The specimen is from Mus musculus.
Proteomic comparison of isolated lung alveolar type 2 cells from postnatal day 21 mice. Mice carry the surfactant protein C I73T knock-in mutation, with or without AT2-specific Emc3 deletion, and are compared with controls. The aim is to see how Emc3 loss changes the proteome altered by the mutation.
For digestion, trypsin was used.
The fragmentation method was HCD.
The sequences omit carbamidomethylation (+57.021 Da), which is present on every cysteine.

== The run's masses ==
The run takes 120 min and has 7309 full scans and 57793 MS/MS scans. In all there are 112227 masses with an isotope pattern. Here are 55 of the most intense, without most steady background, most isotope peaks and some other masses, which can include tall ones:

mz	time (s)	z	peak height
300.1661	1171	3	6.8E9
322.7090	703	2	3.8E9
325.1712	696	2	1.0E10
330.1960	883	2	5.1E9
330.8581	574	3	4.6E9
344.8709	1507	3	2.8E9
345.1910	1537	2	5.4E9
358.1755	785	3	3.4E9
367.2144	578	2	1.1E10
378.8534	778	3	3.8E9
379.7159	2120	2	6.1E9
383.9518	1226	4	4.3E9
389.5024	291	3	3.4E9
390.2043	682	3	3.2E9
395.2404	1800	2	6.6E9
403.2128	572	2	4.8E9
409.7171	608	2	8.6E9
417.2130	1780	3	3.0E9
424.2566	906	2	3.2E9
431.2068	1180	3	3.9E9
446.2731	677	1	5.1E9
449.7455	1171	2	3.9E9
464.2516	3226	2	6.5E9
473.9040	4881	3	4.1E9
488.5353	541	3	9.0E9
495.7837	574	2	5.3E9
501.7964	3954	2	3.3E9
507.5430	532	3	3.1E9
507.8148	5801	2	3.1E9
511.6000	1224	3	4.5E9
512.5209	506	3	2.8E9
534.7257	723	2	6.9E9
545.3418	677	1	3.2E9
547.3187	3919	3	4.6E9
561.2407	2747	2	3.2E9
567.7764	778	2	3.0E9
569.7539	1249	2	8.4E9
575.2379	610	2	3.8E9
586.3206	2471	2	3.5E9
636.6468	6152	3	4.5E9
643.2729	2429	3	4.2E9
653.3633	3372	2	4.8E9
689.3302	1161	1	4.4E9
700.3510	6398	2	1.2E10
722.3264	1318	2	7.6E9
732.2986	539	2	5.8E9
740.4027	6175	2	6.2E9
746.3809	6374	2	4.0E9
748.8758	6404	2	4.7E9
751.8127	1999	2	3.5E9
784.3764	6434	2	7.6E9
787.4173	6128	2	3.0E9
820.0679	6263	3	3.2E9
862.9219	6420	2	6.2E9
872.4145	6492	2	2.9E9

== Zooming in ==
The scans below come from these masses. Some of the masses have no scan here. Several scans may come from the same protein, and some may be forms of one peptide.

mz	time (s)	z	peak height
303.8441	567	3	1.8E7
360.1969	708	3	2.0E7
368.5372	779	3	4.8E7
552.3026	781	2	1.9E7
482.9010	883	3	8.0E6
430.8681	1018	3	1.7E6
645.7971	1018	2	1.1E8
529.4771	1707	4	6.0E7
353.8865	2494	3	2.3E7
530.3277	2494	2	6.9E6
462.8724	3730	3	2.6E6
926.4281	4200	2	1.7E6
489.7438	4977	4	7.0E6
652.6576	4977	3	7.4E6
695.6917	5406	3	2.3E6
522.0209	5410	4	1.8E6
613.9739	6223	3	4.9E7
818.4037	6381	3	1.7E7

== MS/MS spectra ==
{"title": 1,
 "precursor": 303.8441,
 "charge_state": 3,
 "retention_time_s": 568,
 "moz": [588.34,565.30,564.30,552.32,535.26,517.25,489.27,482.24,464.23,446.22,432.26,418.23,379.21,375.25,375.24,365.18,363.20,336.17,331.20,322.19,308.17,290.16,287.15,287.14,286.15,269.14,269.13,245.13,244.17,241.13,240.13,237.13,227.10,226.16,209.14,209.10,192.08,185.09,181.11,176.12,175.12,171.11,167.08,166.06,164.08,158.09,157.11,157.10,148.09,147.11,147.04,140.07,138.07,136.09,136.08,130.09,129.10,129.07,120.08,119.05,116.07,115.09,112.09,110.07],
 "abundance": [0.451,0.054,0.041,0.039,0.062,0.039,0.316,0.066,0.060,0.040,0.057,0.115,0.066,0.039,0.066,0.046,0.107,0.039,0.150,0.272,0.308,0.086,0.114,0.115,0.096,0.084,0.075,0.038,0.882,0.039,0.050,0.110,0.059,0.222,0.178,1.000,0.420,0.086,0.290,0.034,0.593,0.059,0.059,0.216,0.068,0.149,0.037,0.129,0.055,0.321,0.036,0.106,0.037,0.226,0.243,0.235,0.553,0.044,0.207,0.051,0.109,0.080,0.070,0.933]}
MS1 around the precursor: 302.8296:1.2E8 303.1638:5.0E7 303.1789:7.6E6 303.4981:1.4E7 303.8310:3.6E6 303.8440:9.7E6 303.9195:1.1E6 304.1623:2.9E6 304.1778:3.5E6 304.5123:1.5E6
Matched peaks: y(1) 147.11 | y(2) 244.17 | y(3) 331.20 | y(4) 418.23 | y(5) 489.27 | y(6) 588.34 | y(7)^2 363.20 | b(3) 322.19 | y(1)-H2O 129.10 | y(1)-NH3 130.09 | y(2)-H2O 226.16 | y(3)-H2O^2 157.10 | internal AHV 308.17 | internal AHVA 379.21 | imm(H) 110.07
Peptide candidates: {"LAHVASSPK": "confident"}
Source protein: Myosin-14 (Myh14, Q6URW6)

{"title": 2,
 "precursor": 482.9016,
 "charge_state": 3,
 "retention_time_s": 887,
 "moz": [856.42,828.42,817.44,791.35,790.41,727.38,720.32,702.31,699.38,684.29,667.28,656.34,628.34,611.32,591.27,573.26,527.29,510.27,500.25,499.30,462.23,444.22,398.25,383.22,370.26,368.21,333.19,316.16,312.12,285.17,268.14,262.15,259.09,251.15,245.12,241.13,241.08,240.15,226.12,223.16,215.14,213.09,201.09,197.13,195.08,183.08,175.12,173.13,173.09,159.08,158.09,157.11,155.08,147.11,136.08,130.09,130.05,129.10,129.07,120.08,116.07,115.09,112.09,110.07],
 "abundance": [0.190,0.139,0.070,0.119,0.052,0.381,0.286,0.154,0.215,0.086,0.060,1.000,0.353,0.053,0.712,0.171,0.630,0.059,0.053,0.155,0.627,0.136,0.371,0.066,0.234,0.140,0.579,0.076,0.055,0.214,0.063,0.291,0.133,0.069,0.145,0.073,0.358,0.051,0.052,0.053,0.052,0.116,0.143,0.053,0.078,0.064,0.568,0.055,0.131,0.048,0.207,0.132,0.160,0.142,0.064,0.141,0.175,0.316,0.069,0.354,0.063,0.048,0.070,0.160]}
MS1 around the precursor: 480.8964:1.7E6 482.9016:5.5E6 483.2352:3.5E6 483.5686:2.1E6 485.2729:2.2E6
Matched peaks: y(1) 175.12 | y(2) 262.15 | y(3) 333.19 | y(4) 462.23 | y(5) 591.27 | y(6) 720.32 | y(7) 791.35 | b(2) 285.17 | b(3) 398.25 | b(4) 527.29 | b(5) 656.34 | b(6) 727.38 | b(7) 856.42 | y(1)-H2O 157.11 | y(1)-NH3 158.09 | y(2)-NH3 245.12 | y(3)-NH3 316.16 | y(4)-H2O 444.22 | y(5)-H2O 573.26 | y(6)-H2O 702.31 | b(2)-NH3 268.14 | b(4)-NH3 510.27 | a(3) 370.26 | a(4) 499.30 | a(5) 628.34 | a(6) 699.38 | a(7) 828.42 | internal AS 159.08 | internal EA-CO 173.09 | internal EA-H2O 183.08 | internal EA 201.09 | internal EE-H2O 241.08 | internal EE 259.09 | imm(R-NH3) 112.09
Peptide candidates: {"RQLEEAEEEASR": "confident"}
Source protein: Myosin-14 (Myh14, Q6URW6)

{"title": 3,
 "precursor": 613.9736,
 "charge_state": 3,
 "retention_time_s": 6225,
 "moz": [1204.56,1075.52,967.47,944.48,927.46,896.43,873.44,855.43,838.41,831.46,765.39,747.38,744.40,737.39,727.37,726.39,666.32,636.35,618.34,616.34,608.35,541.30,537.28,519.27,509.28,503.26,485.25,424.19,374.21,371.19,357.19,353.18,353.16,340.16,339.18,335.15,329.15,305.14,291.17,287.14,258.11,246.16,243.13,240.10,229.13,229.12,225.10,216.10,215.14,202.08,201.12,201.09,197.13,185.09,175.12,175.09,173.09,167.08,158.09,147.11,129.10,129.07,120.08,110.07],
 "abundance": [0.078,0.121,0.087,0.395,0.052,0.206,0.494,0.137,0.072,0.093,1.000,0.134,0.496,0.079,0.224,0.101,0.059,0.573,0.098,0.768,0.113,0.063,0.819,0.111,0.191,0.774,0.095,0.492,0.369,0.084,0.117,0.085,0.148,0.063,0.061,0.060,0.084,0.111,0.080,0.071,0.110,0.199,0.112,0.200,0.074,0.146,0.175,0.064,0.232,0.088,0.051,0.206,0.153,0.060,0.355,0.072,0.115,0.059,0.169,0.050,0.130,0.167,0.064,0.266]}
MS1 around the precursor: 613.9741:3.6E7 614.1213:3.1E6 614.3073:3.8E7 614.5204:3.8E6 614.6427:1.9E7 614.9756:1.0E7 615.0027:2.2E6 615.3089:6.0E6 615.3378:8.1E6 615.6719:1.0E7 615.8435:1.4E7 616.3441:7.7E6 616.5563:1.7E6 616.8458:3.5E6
Matched peaks: y(1) 175.12 | y(2) 246.16 | y(3) 374.21 | y(4) 503.26 | y(5) 616.34 | y(6) 744.40 | y(7) 873.44 | y(8) 944.48 | y(9) 1075.52 | y(10) 1204.56 | b(2) 225.10 | b(3) 353.16 | b(4) 424.19 | b(5) 537.28 | b(6) 636.35 | b(7) 765.39 | b(8) 896.43 | b(9) 967.47 | y(1)-NH3 158.09 | y(2)-NH3 229.13 | y(3)-NH3 357.19 | y(4)-H2O 485.25 | y(6)-H2O 726.39 | y(6)-NH3 727.37 | y(7)-H2O 855.43 | y(8)-NH3 927.46 | b(3)-H2O 335.15 | b(5)-H2O 519.27 | b(6)-H2O 618.34 | b(7)-H2O 747.38 | a(5) 509.28 | a(6) 608.35 | a(7) 737.39 | internal AE-CO 173.09 | internal AE 201.09 | internal VE-CO 201.12 | internal LE-CO 215.14 | internal SQ 216.10 | internal VE 229.12 | internal EQ-H2O 240.10 | internal LE 243.13 | internal EQ 258.11 | internal SQA 287.14 | internal AEQ 329.15 | internal EQL-H2O 353.18 | internal EQL 371.19 | imm(H) 110.07
Peptide candidates: {"HSQALVEMAEQLEQAR": "confident"}
Source protein: Myosin-14 (Myh14, Q6URW6)

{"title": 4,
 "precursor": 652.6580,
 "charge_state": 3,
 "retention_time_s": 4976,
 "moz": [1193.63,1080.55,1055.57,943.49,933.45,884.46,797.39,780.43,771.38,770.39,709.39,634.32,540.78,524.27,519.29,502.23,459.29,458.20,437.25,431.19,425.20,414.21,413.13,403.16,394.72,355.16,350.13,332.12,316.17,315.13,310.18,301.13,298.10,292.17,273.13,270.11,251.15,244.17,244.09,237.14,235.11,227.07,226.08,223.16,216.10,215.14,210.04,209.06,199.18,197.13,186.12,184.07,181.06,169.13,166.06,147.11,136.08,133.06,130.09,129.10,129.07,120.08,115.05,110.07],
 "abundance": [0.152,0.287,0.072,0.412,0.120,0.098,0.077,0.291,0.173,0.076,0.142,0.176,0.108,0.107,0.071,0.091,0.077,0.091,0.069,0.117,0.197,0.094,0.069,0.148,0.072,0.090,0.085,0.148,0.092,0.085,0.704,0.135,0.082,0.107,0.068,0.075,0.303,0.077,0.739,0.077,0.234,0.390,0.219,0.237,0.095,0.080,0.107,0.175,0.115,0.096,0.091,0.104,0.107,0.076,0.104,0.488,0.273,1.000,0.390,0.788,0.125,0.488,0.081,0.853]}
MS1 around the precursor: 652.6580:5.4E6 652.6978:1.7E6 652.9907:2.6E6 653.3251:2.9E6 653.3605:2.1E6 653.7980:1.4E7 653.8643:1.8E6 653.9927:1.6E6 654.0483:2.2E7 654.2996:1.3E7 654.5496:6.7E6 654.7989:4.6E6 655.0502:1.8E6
Matched peaks: y(1) 147.11 | y(2) 310.18 | y(3) 425.20 | y(4) 524.27 | y(6) 709.39 | y(7) 780.43 | y(8) 943.49 | y(9) 1080.55 | y(9)^2 540.78 | y(10) 1193.63 | b(2) 244.09 | b(3) 315.13 | y(1)-H2O 129.10 | y(1)-NH3 130.09 | y(2)-H2O 292.17 | b(2)-H2O 226.08 | b(2)-NH3 227.07 | b(3)-NH3 298.10 | b(4)-NH3 413.13 | a(2) 216.10 | internal AG 129.07 | internal GK 186.12 | internal LH-CO 223.16 | internal FS 235.11 | internal LH 251.15 | internal HY-CO 273.13 | internal HY 301.13 | internal DFS-H2O 332.12 | internal DFS 350.13 | internal LHY 414.21 | internal SVLH 437.25 | imm(H) 110.07 | imm(F) 120.08 | imm(Y) 136.08
Peptide candidates: {"DQADFSVLHYAGKVDYK": "confident"}
Source protein: Myosin-14 (Myh14, Q6URW6)

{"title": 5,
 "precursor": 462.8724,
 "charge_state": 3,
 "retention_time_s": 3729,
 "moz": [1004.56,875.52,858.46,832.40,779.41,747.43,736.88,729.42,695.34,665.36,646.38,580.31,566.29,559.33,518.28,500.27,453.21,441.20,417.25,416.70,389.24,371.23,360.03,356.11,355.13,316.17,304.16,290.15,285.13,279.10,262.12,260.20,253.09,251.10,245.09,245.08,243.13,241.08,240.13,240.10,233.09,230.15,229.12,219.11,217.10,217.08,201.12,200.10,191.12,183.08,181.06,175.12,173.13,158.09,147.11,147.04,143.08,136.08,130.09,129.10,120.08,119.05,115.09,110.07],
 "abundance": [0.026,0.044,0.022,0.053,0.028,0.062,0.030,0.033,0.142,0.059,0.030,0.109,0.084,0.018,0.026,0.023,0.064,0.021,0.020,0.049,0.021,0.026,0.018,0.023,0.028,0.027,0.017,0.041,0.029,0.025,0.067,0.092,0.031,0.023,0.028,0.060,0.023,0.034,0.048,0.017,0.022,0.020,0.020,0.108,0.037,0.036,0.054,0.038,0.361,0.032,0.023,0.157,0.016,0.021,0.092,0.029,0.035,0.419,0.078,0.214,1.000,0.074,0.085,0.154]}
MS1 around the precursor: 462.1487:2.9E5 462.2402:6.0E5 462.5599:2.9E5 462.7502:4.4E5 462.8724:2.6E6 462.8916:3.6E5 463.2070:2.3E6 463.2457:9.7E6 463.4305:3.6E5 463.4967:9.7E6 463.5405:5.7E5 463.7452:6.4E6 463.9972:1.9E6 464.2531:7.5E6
Matched peaks: y(1) 175.12 | y(2) 304.16 | y(3) 417.25 | y(4) 580.31 | y(5) 695.34 | y(6) 832.40 | y(6)^2 416.70 | b(2) 279.10 | y(1)-NH3 158.09 | a(2) 251.10 | internal DE-CO 217.08 | internal LE 243.13 | internal DE 245.08 | internal HD 253.09 | internal FH 285.13 | imm(H) 110.07 | imm(F) 120.08 | imm(Y) 136.08
Peptide candidates: {"YDEFHDYLER": "confident"}
Source protein: Ubiquitin carboxyl-terminal hydrolase 47 (Usp47, Q8BY87)
Looks chimeric with: AFAAQEDLEKTKEELK/4 at m/z 463.25, with y(1) 147.11 | b(2) 219.11 | y(2) 260.20 | b(3) 290.15 | y(3) 389.24 | y(4) 518.28 | y(5) 646.38 | y(6) 747.43 | y(7) 875.52 | y(8) 1004.56

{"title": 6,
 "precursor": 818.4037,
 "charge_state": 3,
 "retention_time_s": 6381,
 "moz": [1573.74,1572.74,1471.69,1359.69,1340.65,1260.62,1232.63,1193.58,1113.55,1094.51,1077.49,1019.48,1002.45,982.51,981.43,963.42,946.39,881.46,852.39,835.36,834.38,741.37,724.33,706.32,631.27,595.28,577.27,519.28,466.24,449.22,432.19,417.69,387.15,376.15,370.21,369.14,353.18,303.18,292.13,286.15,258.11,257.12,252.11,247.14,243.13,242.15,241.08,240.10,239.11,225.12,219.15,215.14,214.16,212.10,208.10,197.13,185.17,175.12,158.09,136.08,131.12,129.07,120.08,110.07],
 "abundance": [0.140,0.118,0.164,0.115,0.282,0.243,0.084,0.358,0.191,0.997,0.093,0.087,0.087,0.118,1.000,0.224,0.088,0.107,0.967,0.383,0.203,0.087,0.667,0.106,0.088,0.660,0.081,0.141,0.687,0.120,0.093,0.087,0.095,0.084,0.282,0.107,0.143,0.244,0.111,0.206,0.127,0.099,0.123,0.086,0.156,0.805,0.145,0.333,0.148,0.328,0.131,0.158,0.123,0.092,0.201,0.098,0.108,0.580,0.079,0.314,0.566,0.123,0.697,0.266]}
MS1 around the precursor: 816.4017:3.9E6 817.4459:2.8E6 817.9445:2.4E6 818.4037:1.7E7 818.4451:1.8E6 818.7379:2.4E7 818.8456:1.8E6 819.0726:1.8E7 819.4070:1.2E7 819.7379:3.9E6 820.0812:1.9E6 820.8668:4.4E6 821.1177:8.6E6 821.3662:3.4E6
Matched peaks: y(1) 175.12 | y(2) 303.18 | y(3) 466.24 | y(4) 595.28 | y(5) 724.33 | y(6) 852.39 | y(7) 981.43 | y(8) 1094.51 | y(9) 1193.58 | y(10) 1340.65 | y(11) 1471.69 | y(12) 1572.74 | b(2) 242.15 | b(3) 370.21 | b(7) 881.46 | b(8) 982.51 | b(9) 1113.55 | b(10) 1260.62 | b(11) 1359.69 | y(1)-NH3 158.09 | y(2)-NH3 286.15 | y(3)-NH3 449.22 | y(4)-H2O 577.27 | y(5)-H2O 706.32 | y(6)-H2O 834.38 | y(6)-NH3 835.36 | y(6)-H2O^2 417.69 | y(7)-H2O 963.42 | y(8)-NH3 1077.49 | b(2)-NH3 225.12 | b(3)-NH3 353.18 | a(2) 214.16 | a(10) 1232.63 | internal LE-CO 215.14 | internal FV-CO 219.15 | internal HT 239.11 | internal EQ-H2O 240.10 | internal LE 243.13 | internal FV 247.14 | internal NH 252.11 | internal QQ 257.12 | internal EQ 258.11 | internal YQ 292.13 | internal EQE-H2O 369.14 | internal EQE 387.15 | imm(H) 110.07 | imm(F) 120.08 | imm(Y) 136.08 | y(12)+i 1573.74
Peptide candidates: {"LQQLFNHTMFVLEQEEYQR": "confident"}
Source protein: Myosin-14 (Myh14, Q6URW6)

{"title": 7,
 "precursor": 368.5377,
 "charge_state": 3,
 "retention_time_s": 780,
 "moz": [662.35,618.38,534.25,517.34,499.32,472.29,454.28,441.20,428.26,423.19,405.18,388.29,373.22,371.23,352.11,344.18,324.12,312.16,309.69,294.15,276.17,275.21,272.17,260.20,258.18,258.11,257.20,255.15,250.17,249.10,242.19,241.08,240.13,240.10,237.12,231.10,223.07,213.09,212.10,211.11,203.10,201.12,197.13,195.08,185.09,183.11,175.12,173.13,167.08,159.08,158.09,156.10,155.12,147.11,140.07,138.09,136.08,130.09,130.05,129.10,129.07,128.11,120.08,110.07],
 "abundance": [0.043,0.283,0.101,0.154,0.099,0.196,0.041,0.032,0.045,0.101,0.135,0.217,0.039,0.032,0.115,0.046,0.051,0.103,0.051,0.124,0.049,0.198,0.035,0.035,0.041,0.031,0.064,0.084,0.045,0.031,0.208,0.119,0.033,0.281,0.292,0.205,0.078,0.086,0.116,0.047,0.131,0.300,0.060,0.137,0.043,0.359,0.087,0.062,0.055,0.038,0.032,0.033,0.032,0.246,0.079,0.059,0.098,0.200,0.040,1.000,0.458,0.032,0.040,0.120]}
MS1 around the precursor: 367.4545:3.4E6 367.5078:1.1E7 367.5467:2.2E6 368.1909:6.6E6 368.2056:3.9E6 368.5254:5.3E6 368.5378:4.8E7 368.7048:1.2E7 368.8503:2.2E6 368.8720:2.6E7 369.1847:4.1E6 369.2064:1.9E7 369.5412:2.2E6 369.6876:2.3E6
Matched peaks: y(1) 147.11 | y(2) 275.21 | y(3) 388.29 | y(4) 517.34 | y(5) 618.38 | y(5)^2 309.69 | b(2) 258.11 | y(1)-H2O 129.10 | y(1)-NH3 130.09 | y(2)-H2O 257.20 | y(2)-NH3 258.18 | y(4)-H2O 499.32 | y(4)-H2O^2 250.17 | b(2)-H2O 240.10 | b(2)-NH3 241.08 | internal TEL 344.18 | internal ELK 371.23
Peptide candidates: {"EQEVTELKK": "confident"}
Source protein: Myosin-14 (Myh14, Q6URW6)

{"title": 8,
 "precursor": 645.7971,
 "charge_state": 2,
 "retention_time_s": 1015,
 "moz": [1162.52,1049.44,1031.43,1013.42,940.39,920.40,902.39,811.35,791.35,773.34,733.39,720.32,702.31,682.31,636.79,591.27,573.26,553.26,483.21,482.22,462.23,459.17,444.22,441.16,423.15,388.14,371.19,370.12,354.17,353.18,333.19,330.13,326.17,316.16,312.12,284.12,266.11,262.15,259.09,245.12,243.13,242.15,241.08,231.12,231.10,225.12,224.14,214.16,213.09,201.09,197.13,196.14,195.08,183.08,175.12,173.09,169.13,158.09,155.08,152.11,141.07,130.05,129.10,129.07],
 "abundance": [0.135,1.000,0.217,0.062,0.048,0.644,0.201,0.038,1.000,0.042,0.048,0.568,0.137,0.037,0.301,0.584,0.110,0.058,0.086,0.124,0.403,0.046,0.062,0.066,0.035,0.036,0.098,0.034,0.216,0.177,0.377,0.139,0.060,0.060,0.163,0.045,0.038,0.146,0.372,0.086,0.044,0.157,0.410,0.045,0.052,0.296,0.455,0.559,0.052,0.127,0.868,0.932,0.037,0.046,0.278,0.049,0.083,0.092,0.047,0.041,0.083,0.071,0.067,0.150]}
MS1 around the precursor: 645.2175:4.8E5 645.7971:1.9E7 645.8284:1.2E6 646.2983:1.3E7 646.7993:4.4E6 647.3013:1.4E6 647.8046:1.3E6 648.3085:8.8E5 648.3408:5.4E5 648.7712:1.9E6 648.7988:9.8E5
Relative to scan 2, this peptide measures about 156.10 Da lighter. Shared peaks include scan 2's y(1), y(2), y(3), y(4), y(5), y(6) and y(7). Shifted by that mass: that scan's b(3) to 242.15 (b(2) here), b(4) to 371.19 (b(3) here).
Matched peaks: y(1) 175.12 | y(2) 262.15 | y(3) 333.19 | y(4) 462.23 | y(5) 591.27 | y(6) 720.32 | y(7) 791.35 | y(8) 920.40 | y(9) 1049.44 | y(10) 1162.52 | b(2) 242.15 | b(3) 371.19 | y(1)-NH3 158.09 | y(2)-NH3 245.12 | y(3)-NH3 316.16 | y(4)-H2O 444.22 | y(5)-H2O 573.26 | y(6)-H2O 702.31 | y(7)-H2O 773.34 | y(8)-H2O 902.39 | y(9)-H2O 1031.43 | b(2)-H2O 224.14 | b(2)-NH3 225.12 | b(3)-H2O 353.18 | b(3)-NH3 354.17 | b(4)-H2O 482.22 | b(4)-NH3 483.21 | b(5)-H2O 553.26 | b(6)-H2O 682.31 | b(7)-H2O 811.35 | b(8)-H2O 940.39 | a(2) 214.16 | precursor-H2O^2 636.79 | internal EA-CO 173.09 | internal EA-H2O 183.08 | internal EA 201.09 | internal EE-CO 231.10 | internal EE-H2O 241.08 | internal LE 243.13 | internal EE 259.09 | internal EEA-H2O 312.12 | internal EEA 330.13 | internal EEE-H2O 370.12 | internal EEE 388.14 | internal EEAE 459.17
Peptide candidates: {"QLEEAEEEASR": "confident"}
Source protein: Myosin-14 (Myh14, Q6URW6)

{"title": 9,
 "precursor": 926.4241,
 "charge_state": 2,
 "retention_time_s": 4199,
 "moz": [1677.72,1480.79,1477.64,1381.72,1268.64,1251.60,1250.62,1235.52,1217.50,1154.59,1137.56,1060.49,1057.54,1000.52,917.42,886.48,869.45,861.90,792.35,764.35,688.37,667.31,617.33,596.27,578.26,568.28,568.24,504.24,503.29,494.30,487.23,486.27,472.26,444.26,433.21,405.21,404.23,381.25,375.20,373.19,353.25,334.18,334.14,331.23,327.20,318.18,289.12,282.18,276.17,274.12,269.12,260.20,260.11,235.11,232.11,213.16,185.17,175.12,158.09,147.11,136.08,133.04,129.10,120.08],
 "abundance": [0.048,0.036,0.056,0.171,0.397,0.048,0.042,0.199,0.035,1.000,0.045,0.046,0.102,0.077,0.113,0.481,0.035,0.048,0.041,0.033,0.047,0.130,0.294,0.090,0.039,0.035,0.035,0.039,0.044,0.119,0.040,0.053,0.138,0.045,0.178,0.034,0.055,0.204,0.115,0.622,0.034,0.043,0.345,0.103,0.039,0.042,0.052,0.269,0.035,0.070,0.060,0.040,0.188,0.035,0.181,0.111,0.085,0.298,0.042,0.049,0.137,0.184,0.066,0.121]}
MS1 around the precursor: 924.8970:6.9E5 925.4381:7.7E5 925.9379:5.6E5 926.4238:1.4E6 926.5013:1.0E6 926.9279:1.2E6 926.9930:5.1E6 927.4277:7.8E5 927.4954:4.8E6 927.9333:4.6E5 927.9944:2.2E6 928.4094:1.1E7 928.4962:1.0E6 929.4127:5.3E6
Matched peaks: none
Peptide candidates: unknown

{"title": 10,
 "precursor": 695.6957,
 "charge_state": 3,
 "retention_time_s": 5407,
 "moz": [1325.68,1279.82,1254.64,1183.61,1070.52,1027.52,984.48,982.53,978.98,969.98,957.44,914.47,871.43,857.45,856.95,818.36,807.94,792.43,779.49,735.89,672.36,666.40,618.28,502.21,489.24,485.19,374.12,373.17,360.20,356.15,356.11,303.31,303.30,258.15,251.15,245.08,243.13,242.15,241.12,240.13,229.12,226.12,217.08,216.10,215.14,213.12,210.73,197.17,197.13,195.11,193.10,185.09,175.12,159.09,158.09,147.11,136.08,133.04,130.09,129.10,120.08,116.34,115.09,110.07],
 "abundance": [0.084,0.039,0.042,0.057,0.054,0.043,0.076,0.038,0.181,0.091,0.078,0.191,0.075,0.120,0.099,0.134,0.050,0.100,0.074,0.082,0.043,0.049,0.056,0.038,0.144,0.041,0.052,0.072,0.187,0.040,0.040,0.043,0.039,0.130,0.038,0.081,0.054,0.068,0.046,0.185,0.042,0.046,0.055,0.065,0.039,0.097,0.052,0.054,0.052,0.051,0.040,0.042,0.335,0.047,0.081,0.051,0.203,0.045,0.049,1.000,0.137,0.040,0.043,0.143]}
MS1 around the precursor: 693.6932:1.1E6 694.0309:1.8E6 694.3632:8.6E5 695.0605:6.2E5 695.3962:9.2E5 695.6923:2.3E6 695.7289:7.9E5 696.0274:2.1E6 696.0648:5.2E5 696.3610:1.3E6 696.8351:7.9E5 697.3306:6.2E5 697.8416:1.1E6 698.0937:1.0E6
Matched peaks: y(1) 175.12 | y(4) 360.20 | y(5) 489.24 | y(6) 618.28 | y(8) 818.36 | y(14)^2 735.89 | y(15)^2 792.43 | y(16)^2 856.95 | y(17)^2 914.47 | y(18)^2 978.98 | b(2) 258.15 | b(3) 373.17 | b(4) 502.21 | y(1)-NH3 158.09 | y(9)-NH3 957.44 | y(10)-NH3 1070.52 | y(11)-NH3 1183.61 | y(12)-NH3 1254.64 | y(13)-NH3 1325.68 | y(18)-H2O^2 969.98 | b(2)-H2O 240.13 | b(2)-NH3 241.12 | b(3)-NH3 356.15 | b(4)-NH3 485.19 | internal EL-CO 215.14 | internal ED-CO 217.08 | internal LQ 242.15 | internal EL 243.13 | internal ED 245.08 | internal EDE-H2O 356.11 | internal EDE 374.12 | y(16)^2+i 857.45
Peptide candidates: {"KEDELQAALLRAEEEGGAR": "confident"}
Source protein: Myosin-14 (Myh14, Q6URW6)

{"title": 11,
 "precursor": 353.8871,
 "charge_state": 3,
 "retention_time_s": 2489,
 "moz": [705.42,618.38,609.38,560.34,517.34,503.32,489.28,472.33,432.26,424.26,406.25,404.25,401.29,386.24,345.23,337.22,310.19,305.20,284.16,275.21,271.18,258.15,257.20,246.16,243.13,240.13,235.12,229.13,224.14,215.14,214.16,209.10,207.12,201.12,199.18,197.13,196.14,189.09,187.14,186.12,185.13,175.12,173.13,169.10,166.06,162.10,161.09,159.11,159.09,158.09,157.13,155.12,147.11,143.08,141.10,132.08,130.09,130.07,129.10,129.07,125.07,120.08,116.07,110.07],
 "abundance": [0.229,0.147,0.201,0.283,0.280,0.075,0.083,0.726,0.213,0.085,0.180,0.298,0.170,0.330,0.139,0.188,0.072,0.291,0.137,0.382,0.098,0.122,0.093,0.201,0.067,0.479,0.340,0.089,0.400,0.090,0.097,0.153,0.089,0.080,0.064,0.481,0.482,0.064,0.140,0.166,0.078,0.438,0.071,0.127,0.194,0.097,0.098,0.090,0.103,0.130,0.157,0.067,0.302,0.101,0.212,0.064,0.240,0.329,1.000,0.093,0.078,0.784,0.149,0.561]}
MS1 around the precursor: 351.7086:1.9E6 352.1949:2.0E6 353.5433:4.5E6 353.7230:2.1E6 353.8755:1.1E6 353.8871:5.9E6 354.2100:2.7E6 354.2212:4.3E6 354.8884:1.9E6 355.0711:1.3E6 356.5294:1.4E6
Matched peaks: y(1) 147.11 | y(2) 275.21 | y(3) 404.25 | y(4) 517.34 | y(5) 618.38 | y(6) 705.42 | y(1)-H2O 129.10 | y(1)-NH3 130.09 | y(2)-H2O 257.20 | y(3)-H2O 386.24 | b(2)-H2O 224.14 | b(3)-H2O 337.22 | b(4)-H2O 424.26 | a(2) 214.16
Peptide candidates: {"QLLSTLEKK": "confident"}
Source protein: Myosin-14 (Myh14, Q6URW6)

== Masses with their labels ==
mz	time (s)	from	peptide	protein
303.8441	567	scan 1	LAHVASSPK	Myh14
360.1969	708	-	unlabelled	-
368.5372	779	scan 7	EQEVTELKK	Myh14
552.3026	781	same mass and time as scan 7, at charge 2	EQEVTELKK	Myh14
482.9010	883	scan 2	RQLEEAEEEASR	Myh14
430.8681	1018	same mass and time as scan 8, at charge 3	QLEEAEEEASR	Myh14
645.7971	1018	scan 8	QLEEAEEEASR	Myh14
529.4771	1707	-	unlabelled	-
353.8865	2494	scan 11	QLLSTLEKK	Myh14
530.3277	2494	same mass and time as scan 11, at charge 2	QLLSTLEKK	Myh14
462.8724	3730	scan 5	YDEFHDYLER	Usp47
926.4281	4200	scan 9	unlabelled	-
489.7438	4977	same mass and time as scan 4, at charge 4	DQADFSVLHYAGKVDYK	Myh14
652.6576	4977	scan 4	DQADFSVLHYAGKVDYK	Myh14
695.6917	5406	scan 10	KEDELQAALLRAEEEGGAR	Myh14
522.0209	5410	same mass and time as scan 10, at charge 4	KEDELQAALLRAEEEGGAR	Myh14
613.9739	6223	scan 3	HSQALVEMAEQLEQAR	Myh14
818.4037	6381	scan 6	LQQLFNHTMFVLEQEEYQR	Myh14

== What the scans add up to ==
- Scans 1, 2, 3, 4, 6, 7, 8, 10 and 11: 9 peptides of Myosin-14 (Myh14, Q6URW6). These scans cover residues 211-219, 506-524, 594-610, 1109-1127, 1194-1202, 1222-1237, 1462-1470 and 1905-1916 of its 2000 residues.